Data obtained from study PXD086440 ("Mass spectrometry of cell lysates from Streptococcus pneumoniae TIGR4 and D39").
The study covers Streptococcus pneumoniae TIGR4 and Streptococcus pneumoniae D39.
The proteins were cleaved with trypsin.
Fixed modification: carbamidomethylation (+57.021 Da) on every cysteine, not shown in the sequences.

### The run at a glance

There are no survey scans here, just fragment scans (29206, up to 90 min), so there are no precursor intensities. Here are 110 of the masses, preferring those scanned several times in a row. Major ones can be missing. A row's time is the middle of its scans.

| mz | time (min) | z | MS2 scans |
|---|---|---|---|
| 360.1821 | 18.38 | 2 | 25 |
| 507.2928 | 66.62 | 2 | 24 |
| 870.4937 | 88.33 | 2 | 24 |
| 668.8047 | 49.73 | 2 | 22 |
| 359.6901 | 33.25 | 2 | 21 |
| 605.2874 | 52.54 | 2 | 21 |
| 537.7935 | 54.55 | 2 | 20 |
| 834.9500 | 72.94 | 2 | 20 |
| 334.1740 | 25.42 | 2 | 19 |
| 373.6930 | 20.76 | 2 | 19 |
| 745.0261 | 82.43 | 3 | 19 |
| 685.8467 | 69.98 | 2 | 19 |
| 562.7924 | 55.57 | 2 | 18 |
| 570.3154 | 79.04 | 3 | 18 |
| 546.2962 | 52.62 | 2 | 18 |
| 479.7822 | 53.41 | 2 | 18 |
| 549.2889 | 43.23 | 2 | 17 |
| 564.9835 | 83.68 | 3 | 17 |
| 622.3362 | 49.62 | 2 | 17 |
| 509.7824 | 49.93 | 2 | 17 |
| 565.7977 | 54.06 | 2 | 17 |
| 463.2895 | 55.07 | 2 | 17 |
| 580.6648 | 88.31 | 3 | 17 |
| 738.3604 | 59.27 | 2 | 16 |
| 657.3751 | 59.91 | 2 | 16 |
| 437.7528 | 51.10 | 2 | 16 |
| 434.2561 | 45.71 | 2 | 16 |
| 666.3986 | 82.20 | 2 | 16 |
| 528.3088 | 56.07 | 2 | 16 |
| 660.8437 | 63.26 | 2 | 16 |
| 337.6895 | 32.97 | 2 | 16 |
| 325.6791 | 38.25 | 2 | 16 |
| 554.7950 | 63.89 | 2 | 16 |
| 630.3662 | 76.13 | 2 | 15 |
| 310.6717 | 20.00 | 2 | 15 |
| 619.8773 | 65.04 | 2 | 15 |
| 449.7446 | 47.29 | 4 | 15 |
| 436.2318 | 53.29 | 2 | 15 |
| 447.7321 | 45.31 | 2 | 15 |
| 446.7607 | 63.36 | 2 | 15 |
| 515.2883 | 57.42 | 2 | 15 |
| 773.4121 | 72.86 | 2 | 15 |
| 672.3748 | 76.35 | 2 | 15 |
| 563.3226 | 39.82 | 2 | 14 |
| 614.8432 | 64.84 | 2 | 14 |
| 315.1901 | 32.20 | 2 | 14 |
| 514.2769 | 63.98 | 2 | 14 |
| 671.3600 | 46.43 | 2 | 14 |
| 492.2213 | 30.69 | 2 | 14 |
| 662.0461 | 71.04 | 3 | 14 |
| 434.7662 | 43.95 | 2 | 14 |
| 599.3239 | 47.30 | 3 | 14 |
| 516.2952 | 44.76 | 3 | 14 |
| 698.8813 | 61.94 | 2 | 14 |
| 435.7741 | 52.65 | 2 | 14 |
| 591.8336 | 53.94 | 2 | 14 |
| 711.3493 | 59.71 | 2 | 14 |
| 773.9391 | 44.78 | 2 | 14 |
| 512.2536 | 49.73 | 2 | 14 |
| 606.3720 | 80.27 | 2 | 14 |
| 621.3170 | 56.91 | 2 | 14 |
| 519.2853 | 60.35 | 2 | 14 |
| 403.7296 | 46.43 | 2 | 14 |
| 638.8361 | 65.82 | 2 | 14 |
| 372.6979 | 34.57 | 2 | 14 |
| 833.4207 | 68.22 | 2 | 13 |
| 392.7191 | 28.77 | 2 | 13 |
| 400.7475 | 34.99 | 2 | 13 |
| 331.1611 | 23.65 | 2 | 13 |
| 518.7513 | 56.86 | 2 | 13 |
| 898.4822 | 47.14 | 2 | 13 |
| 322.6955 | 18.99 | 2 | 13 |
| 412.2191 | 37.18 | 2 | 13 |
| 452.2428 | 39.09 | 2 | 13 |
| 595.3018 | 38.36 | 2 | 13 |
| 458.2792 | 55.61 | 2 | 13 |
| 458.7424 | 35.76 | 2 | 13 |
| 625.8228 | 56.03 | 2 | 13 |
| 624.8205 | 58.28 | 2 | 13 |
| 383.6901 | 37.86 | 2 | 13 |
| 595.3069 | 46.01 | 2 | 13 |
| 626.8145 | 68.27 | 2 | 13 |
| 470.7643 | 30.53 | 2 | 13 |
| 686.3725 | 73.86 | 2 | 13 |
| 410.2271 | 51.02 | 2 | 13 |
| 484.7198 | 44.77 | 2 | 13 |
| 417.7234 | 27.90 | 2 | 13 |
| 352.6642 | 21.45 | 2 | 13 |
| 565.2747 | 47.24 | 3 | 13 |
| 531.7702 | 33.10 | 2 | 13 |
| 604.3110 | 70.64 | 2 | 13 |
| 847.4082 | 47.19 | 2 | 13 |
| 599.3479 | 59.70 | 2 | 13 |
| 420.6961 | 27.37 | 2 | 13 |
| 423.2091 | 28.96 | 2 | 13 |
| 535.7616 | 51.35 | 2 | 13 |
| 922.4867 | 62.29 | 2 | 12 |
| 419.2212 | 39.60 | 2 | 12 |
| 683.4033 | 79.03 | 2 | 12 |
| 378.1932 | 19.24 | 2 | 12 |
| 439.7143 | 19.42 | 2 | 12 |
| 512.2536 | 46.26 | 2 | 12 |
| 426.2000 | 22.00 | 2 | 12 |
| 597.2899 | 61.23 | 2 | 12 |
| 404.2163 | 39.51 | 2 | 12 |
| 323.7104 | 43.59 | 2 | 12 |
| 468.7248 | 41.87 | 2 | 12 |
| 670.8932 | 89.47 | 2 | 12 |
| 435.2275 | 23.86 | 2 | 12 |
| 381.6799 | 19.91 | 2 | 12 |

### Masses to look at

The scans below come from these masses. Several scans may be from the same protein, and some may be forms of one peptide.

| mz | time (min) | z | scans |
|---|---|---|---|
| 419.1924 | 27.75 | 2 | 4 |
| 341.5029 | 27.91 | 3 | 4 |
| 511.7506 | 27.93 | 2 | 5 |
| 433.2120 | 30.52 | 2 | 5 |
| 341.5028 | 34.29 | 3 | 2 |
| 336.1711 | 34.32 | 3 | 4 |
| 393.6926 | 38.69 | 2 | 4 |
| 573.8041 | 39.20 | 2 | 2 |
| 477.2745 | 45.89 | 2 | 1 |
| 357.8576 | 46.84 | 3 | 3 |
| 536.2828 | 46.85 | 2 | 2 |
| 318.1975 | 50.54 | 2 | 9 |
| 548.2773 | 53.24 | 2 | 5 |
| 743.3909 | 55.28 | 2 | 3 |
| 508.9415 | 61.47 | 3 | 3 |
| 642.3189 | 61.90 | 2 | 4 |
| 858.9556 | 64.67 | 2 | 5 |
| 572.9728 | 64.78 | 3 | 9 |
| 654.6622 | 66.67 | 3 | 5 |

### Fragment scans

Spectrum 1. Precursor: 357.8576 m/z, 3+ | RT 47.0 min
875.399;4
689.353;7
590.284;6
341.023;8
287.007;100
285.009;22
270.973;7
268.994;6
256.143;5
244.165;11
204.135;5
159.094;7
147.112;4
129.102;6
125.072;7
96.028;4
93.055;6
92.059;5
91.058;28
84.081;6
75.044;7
Candidate peptides:
- VPWVDRDGK - 90%
From: Glutamate dehydrogenase (gdhA, A0A0H2UQJ7)
Peak assignments: 84.081: Imm-K-NH3 | 129.102: y1-H2O+ | 147.112: y1+ | 159.094: Imm-W | 204.135: y2+ | 590.284: y5+ | 689.353: y6+

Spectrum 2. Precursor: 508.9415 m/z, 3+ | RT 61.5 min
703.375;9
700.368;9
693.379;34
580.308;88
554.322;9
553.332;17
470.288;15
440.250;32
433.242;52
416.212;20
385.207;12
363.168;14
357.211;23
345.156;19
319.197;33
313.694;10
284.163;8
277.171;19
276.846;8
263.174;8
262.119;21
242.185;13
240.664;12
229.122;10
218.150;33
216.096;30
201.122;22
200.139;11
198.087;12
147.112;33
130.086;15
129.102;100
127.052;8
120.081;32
Candidate peptides:
- LKDIM[+15.9949]TNIFNTAK - 99%
From: Glutamate dehydrogenase (gdhA, A0A0H2UQJ7)
Peak assignments: 120.081: Imm-F | 129.102: y1-H2O+ | 130.086: y1-NH3+ | 147.112: y1+ | 198.087: int TN-H2O | 200.139: y2-H2O+ | 201.122: y2-NH3+ | 216.096: int TN | 218.150: y2+ | 242.185: b2+ | 262.119: int FN | 319.197: y3+ | 345.156: int FNT-H2O | 357.211: b3+ | 363.168: int FNT | 416.212: y4-NH3+ | 433.242: y4+ | 470.288: b4+ | 553.332: b5-CH4SO+ | 580.308: y5+ | 700.368: b6-H2O+

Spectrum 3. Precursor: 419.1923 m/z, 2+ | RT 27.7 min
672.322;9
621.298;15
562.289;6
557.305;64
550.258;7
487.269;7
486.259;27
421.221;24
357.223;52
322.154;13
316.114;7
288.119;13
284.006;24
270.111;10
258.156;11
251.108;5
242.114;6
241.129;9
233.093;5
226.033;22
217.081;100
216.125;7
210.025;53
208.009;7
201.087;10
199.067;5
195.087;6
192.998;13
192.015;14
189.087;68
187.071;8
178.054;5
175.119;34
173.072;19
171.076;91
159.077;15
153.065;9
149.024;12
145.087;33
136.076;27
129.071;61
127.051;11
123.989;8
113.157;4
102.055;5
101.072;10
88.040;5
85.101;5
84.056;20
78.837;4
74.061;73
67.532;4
Candidate peptides:
- TDAEVM[+15.9949]R - 99%
From: Glutamate dehydrogenase (gdhA, A0A0H2UQJ7)
Peak assignments: 74.061: a1+ | 88.040: Imm-D | 102.055: Imm-E | 175.119: y1+ | 189.087: a2+ | 217.081: b2+ | 258.156: y2-CH4SO+ | 270.111: b3-H2O+ | 288.119: b3+ | 316.114: int DAE | 322.154: y2+ | 357.223: y3-CH4SO+ | 421.221: y3+ | 550.258: y4+ | 557.305: y5-CH4SO+ | 621.298: y5+

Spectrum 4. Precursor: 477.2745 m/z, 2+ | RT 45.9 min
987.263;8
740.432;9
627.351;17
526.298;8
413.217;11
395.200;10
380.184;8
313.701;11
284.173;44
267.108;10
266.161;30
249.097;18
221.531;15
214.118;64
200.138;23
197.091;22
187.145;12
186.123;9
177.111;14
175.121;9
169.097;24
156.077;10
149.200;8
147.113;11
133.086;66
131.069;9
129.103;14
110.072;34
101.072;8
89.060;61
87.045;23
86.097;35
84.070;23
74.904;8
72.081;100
Candidate peptides:
- VNITLEHK - 99%
From: Large ribosomal subunit protein bL33 (rpmG, Q04I36)
Peak assignments: 72.081: Imm-V | 86.097: Imm-L/I | 110.072: Imm-H | 129.103: y1-H2O+ | 147.113: y1+ | 186.123: a2+ | 197.091: b2-NH3+ | 214.118: b2+ | 249.097: int EH-H2O | 266.161: y2-H2O+ | 267.108: int EH | 284.173: y2+ | 395.200: y3-H2O+ | 413.217: y3+ | 526.298: y4+ | 627.351: y5+ | 740.432: y6+

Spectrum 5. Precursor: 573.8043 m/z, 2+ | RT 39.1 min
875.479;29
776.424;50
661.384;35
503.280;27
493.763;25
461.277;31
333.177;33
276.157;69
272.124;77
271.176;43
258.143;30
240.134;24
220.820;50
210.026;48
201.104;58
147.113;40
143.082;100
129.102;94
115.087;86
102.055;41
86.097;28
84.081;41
Candidate peptides:
- AAEVDSLKGEK - 99%
From: Peptide chain release factor 2 (prfB, Q2MGI2)
Peak assignments: 84.081: Imm-K-NH3 | 86.097: Imm-L/I | 102.055: Imm-E | 115.087: a2+ | 129.102: y1-H2O+ | 143.082: b2+ | 147.113: y1+ | 258.143: y2-H2O+ | 272.124: b3+ | 276.157: y2+ | 333.177: y3+ | 461.277: y4+ | 493.763: y9-H2O++ | 661.384: y6+ | 776.424: y7+ | 875.479: y8+

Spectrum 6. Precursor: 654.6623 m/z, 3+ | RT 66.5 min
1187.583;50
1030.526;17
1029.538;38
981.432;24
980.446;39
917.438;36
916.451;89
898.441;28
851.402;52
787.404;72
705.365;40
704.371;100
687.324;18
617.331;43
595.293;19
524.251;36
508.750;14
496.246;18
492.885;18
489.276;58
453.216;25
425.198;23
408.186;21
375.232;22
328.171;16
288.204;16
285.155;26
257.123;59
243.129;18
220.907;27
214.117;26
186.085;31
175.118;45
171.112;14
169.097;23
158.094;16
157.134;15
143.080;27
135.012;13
Candidate peptides:
- AANAGGVAVSALEM[+15.9949]SQNSLR - 99%
From: Glutamate dehydrogenase (gdhA, A0A0H2UQJ7)
Peak assignments: 143.080: b2+ | 158.094: y1-NH3+ | 171.112: int VA | 175.118: y1+ | 186.085: int AN | 214.117: int GGV | 257.123: b3+ | 285.155: int AGGV | 288.204: y2+ | 375.232: y3+ | 489.276: y4+ | 524.251: b7-NH3+ | 595.293: b8-NH3+ | 617.331: y5+ | 704.371: y6+ | 787.404: y7-CH4SO+ | 851.402: y7+ | 980.446: y8+

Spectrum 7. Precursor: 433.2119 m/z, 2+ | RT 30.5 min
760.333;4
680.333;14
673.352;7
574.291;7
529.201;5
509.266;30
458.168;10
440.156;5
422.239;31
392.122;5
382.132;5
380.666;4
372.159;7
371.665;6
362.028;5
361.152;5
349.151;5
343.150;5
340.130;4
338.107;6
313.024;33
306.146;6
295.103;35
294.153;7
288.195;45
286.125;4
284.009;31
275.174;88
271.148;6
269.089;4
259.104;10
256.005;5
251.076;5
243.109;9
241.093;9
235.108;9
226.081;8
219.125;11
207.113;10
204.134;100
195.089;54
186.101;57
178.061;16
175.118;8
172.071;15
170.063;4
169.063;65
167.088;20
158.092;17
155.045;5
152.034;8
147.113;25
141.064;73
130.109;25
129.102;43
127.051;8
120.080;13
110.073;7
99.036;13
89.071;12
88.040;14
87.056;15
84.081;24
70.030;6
Candidate peptides:
- ANGNSFAGK - 99%
From: Glutamate dehydrogenase (gdhA, A0A0H2UQJ7)
Peak assignments: 84.081: Imm-K-NH3 | 87.056: Imm-N | 120.080: Imm-F | 129.102: y1-H2O+ | 147.113: y1+ | 158.092: a2+ | 204.134: y2+ | 226.081: b3-NH3+ | 241.093: int GNS-H2O | 243.109: b3+ | 259.104: int GNS | 275.174: y3+ | 306.146: int SFA | 349.151: int NSF | 422.239: y4+ | 509.266: y5+ | 680.333: y7+

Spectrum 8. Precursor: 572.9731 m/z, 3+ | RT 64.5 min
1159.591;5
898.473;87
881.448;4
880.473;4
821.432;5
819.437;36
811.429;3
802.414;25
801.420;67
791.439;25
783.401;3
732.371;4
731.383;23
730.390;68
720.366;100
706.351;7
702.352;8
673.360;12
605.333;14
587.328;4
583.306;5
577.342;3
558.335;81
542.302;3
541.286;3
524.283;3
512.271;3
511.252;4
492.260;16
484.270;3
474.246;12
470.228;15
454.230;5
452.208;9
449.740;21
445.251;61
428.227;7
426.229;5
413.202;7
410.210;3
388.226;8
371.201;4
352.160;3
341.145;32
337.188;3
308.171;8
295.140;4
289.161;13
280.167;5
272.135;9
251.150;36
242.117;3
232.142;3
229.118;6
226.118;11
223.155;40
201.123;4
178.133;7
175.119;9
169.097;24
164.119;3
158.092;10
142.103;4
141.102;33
Candidate peptides:
- HIGPSLDVPAGDIGVGGR - 99%
From: Glutamate dehydrogenase (gdhA, A0A0H2UQJ7)
Peak assignments: 141.102: int PA-CO | 158.092: y1-NH3+ | 169.097: int PA | 175.119: y1+ | 201.123: int SL | 223.155: a2+ | 226.118: int PAG | 229.118: int LD | 232.142: y2+ | 251.150: b2+ | 272.135: y3-NH3+ | 289.161: y3+ | 308.171: b3+ | 337.188: y7++ | 341.145: int PAGD | 371.201: y4-NH3+ | 388.226: y4+ | 413.202: int PSLD | 428.227: y5-NH3+ | 445.251: y5+ | 449.740: y10++ | 454.230: int PAGDI | 474.246: b5-H2O+ | 492.260: b5+ | 511.252: int PAGDIG | 512.271: int PSLDV | 558.335: y6+ | 577.342: a6+ | 587.328: b6-H2O+ | 605.333: b6+ | 673.360: y7+ | 702.352: b7-H2O+ | 720.366: b7+ | 730.390: y8+ | 783.401: y9-H2O+ | 791.439: a8+ | 801.420: y9+ | 819.437: b8+ | 880.473: y10-H2O+ | 881.448: y10-NH3+ | 898.473: y10+ | 1159.591: b12+

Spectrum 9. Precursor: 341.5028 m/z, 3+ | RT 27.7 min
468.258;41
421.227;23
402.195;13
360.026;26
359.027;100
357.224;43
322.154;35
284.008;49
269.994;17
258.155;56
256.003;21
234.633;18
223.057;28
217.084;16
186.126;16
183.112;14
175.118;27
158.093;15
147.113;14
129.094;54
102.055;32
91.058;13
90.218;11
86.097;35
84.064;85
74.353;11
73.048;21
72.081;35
Relative to scan 3, this peptide measures about 185.12 Da heavier. Recurring here: scan 3's y1+, y2+ and y3+. Shifted by that mass: scan 3's b2+ to 402.195 (b4+ here).
Candidate peptides:
- GKTDAEVM[+15.9949]R - 99%
From: Glutamate dehydrogenase (gdhA, A0A0H2UQJ7)
Peak assignments: 72.081: Imm-V | 102.055: Imm-E | 158.093: y1-NH3+ | 175.118: y1+ | 186.126: b2+ | 258.155: y2-CH4SO+ | 322.154: y2+ | 357.224: y3-CH4SO+ | 402.195: b4+ | 421.227: y3+

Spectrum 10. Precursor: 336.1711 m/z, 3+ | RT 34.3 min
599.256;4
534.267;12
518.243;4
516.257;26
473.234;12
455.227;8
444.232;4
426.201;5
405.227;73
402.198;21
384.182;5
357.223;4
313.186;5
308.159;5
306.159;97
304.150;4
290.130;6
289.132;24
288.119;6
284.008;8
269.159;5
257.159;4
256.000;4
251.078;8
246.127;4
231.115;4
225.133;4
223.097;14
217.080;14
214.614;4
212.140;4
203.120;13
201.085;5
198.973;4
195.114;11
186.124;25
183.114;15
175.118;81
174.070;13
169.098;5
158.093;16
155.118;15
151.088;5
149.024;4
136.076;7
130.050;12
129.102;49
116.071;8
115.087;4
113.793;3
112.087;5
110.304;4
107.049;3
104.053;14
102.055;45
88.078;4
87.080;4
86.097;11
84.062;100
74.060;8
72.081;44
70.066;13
Against scan 9, this peptide measures about 16.00 Da lighter. The peaks in common include scan 9's b2+, b4+ and y1+. Shifted by that mass: scan 9's y2+ to 306.159, y3+ to 405.227.
Candidate peptides:
- GKTDAEVMR - 99%
From: Glutamate dehydrogenase (gdhA, A0A0H2UQJ7)
Peak assignments: 72.081: Imm-V | 74.060: Imm-T | 102.055: Imm-E | 104.053: Imm-M | 112.087: Imm-R-NH3 | 158.093: y1-NH3+ | 169.098: b2-NH3+ | 175.118: y1+ | 186.124: b2+ | 201.085: int AE | 203.120: y3++ | 217.080: int TD | 231.115: int VM | 269.159: b3-H2O+ | 288.119: int TDA | 289.132: y2-NH3+ | 306.159: y2+ | 402.198: b4+ | 405.227: y3+ | 455.227: b5-H2O+ | 473.234: b5+ | 516.257: y4-H2O+ | 534.267: y4+

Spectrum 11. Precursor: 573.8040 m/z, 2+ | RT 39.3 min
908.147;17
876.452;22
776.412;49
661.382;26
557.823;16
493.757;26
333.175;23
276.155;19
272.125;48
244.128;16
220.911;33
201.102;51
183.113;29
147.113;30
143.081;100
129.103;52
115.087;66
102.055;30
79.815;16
The same precursor as scan 5 and at about the same time. The peaks in common include that scan's b2+, b3+, y1+, y2+, y3+, y6+ and y7+.
Candidate peptides:
- AAEVDSLKGEK - 99%
From: Peptide chain release factor 2 (prfB, Q2MGI2)
Peak assignments: 102.055: Imm-E | 115.087: a2+ | 129.103: y1-H2O+ | 143.081: b2+ | 147.113: y1+ | 244.128: a3+ | 272.125: b3+ | 276.155: y2+ | 333.175: y3+ | 493.757: y9-H2O++ | 661.382: y6+ | 776.412: y7+

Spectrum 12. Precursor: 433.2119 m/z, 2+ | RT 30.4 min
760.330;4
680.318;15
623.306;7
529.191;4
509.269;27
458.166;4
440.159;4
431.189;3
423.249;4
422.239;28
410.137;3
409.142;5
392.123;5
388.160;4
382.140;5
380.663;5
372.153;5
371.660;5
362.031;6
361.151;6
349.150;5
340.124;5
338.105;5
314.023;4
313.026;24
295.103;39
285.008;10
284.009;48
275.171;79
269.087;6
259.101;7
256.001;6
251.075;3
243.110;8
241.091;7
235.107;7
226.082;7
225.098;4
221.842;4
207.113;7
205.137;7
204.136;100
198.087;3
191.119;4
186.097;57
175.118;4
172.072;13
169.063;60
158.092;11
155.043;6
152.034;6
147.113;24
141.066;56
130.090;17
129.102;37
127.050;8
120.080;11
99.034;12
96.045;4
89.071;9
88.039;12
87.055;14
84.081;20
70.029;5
Same precursor as scan 7 and at about the same time. Shared peaks include scan 7's b3+, y1+, y2+, y3+, y4+ and y5+.
Candidate peptides:
- ANGNSFAGK - 99%
From: Glutamate dehydrogenase (gdhA, A0A0H2UQJ7)
Peak assignments: 84.081: Imm-K-NH3 | 87.055: Imm-N | 120.080: Imm-F | 129.102: y1-H2O+ | 147.113: y1+ | 158.092: a2+ | 169.063: b2-NH3+ | 204.136: y2+ | 225.098: b3-H2O+ | 226.082: b3-NH3+ | 241.091: int GNS-H2O | 243.110: b3+ | 259.101: int GNS | 275.171: y3+ | 340.124: b4-NH3+ | 349.150: int NSF | 422.239: y4+ | 509.269: y5+ | 623.306: y6+

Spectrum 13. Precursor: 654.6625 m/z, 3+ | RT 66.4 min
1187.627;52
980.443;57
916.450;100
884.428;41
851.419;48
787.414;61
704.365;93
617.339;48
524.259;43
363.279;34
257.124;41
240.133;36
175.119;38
The same precursor as scan 6 and at about the same time. The peaks in common include that scan's b3+, y1+, y5+, y6+, y7+ and y8+.
Candidate peptides:
- AANAGGVAVSALEM[+15.9949]SQNSLR - 90%
From: Glutamate dehydrogenase (gdhA, A0A0H2UQJ7)
Peak assignments: 175.119: y1+ | 257.124: b3+ | 617.339: y5+ | 704.365: y6+ | 851.419: y7+ | 916.450: y8-CH4SO+ | 980.443: y8+

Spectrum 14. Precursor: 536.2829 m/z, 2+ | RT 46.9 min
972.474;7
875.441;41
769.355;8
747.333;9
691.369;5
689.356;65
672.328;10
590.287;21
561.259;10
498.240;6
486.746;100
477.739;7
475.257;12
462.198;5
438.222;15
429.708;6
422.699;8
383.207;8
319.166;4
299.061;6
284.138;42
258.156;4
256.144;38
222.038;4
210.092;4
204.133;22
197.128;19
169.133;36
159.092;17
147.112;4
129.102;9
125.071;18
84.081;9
Same neutral mass as scan 1, in a different charge state and at about the same time. The peaks in common include scan 1's y1+, y2+, y5+ and y6+.
Candidate peptides:
- VPWVDRDGK - 99%
From: Glutamate dehydrogenase (gdhA, A0A0H2UQJ7)
Peak assignments: 84.081: Imm-K-NH3 | 129.102: y1-H2O+ | 147.112: y1+ | 159.092: Imm-W | 169.133: a2+ | 197.128: b2+ | 204.133: y2+ | 256.144: int PW-CO | 284.138: int PW | 319.166: y3+ | 383.207: b3+ | 429.708: y7-NH3++ | 438.222: y7++ | 475.257: y4+ | 477.739: y8-H2O++ | 486.746: y8++ | 590.287: y5+ | 672.328: y6-NH3+ | 689.356: y6+ | 769.355: int PWVDRD | 875.441: y7+ | 972.474: y8+

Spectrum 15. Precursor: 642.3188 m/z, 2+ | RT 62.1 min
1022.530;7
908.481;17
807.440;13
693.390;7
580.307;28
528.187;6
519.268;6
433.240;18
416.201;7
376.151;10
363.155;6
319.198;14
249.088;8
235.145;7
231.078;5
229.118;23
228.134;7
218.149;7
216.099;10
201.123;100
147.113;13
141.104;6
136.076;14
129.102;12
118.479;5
Against scan 2, this peptide measures about 241.18 Da lighter. Shared peaks include scan 2's y1+, y2+, y3+, y4+ and y5+.
Candidate peptides:
- DIM[+15.9949]TNIFNTAK - 99%
From: Glutamate dehydrogenase (gdhA, A0A0H2UQJ7)
Peak assignments: 129.102: y1-H2O+ | 147.113: y1+ | 201.123: a2+ | 216.099: int TN | 218.149: y2+ | 228.134: int NI | 229.118: b2+ | 231.078: int M[+15.9949]T-H2O | 249.088: int M[+15.9949]T | 319.198: y3+ | 376.151: b3+ | 433.240: y4+ | 580.307: y5+ | 693.390: y6+ | 807.440: y7+ | 908.481: y8+

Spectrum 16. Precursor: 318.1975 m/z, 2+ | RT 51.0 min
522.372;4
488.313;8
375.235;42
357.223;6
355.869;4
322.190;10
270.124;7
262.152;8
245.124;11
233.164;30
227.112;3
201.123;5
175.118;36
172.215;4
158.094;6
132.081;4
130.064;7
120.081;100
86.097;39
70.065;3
Candidate peptides: none found

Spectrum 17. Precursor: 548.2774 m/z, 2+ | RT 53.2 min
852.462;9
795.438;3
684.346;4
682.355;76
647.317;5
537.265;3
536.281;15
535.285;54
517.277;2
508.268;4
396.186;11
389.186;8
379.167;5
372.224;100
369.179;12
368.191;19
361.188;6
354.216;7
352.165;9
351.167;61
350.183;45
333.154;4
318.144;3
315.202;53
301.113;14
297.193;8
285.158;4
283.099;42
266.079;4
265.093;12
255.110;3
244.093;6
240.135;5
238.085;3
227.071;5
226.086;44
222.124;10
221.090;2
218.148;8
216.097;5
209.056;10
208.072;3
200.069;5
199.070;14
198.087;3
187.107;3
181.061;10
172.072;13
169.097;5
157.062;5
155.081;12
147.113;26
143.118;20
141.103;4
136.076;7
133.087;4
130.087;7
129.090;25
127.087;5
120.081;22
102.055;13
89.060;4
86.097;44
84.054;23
Candidate peptides:
- ENGIFYGPAK - 99%
From: Glutamate dehydrogenase (gdhA, A0A0H2UQJ7)
Peak assignments: 86.097: Imm-L/I | 102.055: a1+ | 120.081: Imm-F | 127.087: int GP-CO | 130.087: y1-NH3+ | 136.076: Imm-Y | 141.103: int PA-CO | 147.113: y1+ | 155.081: int GP | 169.097: int PA | 172.072: int NG | 216.097: a2+ | 218.148: y2+ | 221.090: int YG | 244.093: b2+ | 285.158: int NGI | 297.193: y3-H2O+ | 301.113: b3+ | 315.202: y3+ | 318.144: int YGP | 354.216: y4-H2O+ | 372.224: y4+ | 396.186: b4-H2O+ | 535.285: y5+ | 682.355: y6+ | 795.438: y7+ | 852.462: y8+

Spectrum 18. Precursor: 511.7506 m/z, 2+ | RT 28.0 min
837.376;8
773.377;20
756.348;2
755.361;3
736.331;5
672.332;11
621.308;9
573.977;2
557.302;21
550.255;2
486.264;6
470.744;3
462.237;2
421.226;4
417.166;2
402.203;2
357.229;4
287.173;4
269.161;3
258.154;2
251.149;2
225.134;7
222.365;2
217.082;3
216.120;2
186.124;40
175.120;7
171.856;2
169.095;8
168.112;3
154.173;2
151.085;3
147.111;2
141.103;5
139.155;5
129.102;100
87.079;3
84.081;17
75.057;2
Same neutral mass as scan 9, at another charge and at about the same time. Recurring here: scan 9's b2+, b4+, y1+ and y3+.
Candidate peptides:
- GKTDAEVM[+15.9949]R - 99%
From: Glutamate dehydrogenase (gdhA, A0A0H2UQJ7)
Peak assignments: 84.081: Imm-K-NH3 | 168.112: b2-H2O+ | 169.095: b2-NH3+ | 175.120: y1+ | 186.124: b2+ | 269.161: b3-H2O+ | 287.173: b3+ | 357.229: y3-CH4SO+ | 402.203: b4+ | 417.166: int TDAE | 421.226: y3+ | 550.255: y4+ | 621.308: y5+ | 672.332: y6-CH4SO+ | 736.331: y6+ | 773.377: y7-CH4SO+ | 837.376: y7+

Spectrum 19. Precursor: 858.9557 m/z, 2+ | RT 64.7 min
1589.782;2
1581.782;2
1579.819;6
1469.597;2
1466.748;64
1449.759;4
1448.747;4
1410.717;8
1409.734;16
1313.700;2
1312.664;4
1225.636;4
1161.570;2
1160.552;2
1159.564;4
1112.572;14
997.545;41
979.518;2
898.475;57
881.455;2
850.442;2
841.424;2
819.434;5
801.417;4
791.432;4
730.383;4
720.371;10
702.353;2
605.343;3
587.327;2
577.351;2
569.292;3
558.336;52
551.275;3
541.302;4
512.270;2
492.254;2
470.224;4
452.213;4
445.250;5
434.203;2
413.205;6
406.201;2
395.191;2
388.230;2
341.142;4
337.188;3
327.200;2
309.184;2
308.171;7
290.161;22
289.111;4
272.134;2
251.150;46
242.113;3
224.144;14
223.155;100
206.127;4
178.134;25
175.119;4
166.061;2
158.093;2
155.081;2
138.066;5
Same neutral mass as scan 8, at another charge and at about the same time. Recurring here: that scan's b8+, y1+, y4+, y5+, y6+, y8+, y9+ and y10+.
Candidate peptides:
- HIGPSLDVPAGDIGVGGR - 99%
From: Glutamate dehydrogenase (gdhA, A0A0H2UQJ7)
Peak assignments: 155.081: int GP | 158.093: y1-NH3+ | 175.119: y1+ | 223.155: a2+ | 242.113: int GPS | 251.150: b2+ | 272.134: y3-NH3+ | 290.161: b3-H2O+ | 308.171: b3+ | 327.200: int IGVG | 388.230: y4+ | 413.205: int PSLD | 445.250: y5+ | 492.254: b5+ | 512.270: int PSLDV | 541.302: y6-NH3+ | 558.336: y6+ | 587.327: b6-H2O+ | 605.343: b6+ | 702.353: b7-H2O+ | 720.371: b7+ | 730.383: y8+ | 801.417: y9+ | 819.434: b8+ | 850.442: precursor-NH3++ | 881.455: y10-NH3+ | 898.475: y10+ | 979.518: y11-H2O+ | 997.545: y11+ | 1112.572: y12+ | 1159.564: b12+ | 1225.636: y13+ | 1312.664: y14+ | 1409.734: y15+ | 1410.717: b15-H2O+ | 1448.747: y16-H2O+ | 1449.759: y16-H2O+ 13C | 1466.748: y16+ | 1579.819: y17+

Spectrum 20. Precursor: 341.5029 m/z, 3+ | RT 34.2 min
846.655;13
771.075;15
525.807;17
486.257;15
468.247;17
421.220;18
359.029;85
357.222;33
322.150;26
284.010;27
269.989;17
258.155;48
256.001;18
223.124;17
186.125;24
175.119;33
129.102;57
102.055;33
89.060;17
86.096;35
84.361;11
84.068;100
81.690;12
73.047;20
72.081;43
Same neutral mass as scan 18, in a different charge state, but 6 min later. Shared peaks include that scan's b2+, y1+ and y3+.
Candidate peptides:
- GKTDAEVM[+15.9949]R - 99%
From: Glutamate dehydrogenase (gdhA, A0A0H2UQJ7)
Peak assignments: 72.081: Imm-V | 102.055: Imm-E | 175.119: y1+ | 186.125: b2+ | 258.155: y2-CH4SO+ | 322.150: y2+ | 357.222: y3-CH4SO+ | 421.220: y3+

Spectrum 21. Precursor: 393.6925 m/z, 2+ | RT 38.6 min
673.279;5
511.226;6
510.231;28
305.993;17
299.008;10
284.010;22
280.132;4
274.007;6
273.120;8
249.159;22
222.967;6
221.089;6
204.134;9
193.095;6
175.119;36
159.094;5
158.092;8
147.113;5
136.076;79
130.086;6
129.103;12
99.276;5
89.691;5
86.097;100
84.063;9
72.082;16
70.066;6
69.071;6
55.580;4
Candidate peptides: no confident match

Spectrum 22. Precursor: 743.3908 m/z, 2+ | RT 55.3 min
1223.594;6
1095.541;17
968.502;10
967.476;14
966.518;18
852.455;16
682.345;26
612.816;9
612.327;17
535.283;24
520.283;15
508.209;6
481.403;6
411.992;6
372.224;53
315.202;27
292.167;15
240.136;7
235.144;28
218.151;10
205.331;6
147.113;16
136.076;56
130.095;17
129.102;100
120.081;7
Against scan 17, the neutral mass is about 390.23 Da heavier. Shared peaks include that scan's y1+, y2+, y3+, y4+, y5+, y6+ and y8+.
Candidate peptides:
- VYKENGIFYGPAK - 99%
From: Glutamate dehydrogenase (gdhA, A0A0H2UQJ7)
Peak assignments: 120.081: Imm-F | 129.102: y1-H2O+ | 136.076: Imm-Y | 147.113: y1+ | 218.151: y2+ | 235.144: a2+ | 292.167: int YK | 315.202: y3+ | 372.224: y4+ | 520.283: b4+ | 535.283: y5+ | 612.327: y11++ | 682.345: y6+ | 852.455: y8+ | 966.518: y9+ | 1095.541: y10+

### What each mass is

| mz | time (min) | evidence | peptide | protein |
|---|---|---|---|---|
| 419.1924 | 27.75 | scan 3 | TDAEVM[+15.9949]R | gdhA |
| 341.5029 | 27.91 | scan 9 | GKTDAEVM[+15.9949]R | gdhA |
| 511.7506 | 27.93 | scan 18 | GKTDAEVM[+15.9949]R | gdhA |
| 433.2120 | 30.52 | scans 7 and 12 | ANGNSFAGK | gdhA |
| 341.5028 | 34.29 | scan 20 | GKTDAEVM[+15.9949]R | gdhA |
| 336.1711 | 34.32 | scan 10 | GKTDAEVMR | gdhA |
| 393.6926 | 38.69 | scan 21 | not assigned | - |
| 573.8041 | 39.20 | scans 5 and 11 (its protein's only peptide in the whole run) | AAEVDSLKGEK | prfB (rests on one peptide) |
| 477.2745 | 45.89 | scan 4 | VNITLEHK | rpmG |
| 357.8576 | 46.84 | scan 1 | VPWVDRDGK | gdhA |
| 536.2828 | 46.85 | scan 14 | VPWVDRDGK | gdhA |
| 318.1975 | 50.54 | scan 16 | not assigned | - |
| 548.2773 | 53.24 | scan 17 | ENGIFYGPAK | gdhA |
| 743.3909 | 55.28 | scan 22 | VYKENGIFYGPAK | gdhA |
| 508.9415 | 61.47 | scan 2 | LKDIM[+15.9949]TNIFNTAK | gdhA |
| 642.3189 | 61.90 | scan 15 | DIM[+15.9949]TNIFNTAK | gdhA |
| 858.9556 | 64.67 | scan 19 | HIGPSLDVPAGDIGVGGR | gdhA |
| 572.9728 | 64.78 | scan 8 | HIGPSLDVPAGDIGVGGR | gdhA |
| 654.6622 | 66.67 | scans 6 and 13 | AANAGGVAVSALEM[+15.9949]SQNSLR | gdhA |

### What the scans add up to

- Scans 1, 2, 3, 6, 7, 8, 9, 10, 12, 13, 14, 15, 17, 18, 19, 20 and 22: 10 peptides of Glutamate dehydrogenase (gdhA, A0A0H2UQJ7). These scans cover residues 66-74, 138-146, 158-175, 226-234, 358-390 and 402-414 of its 448 residues.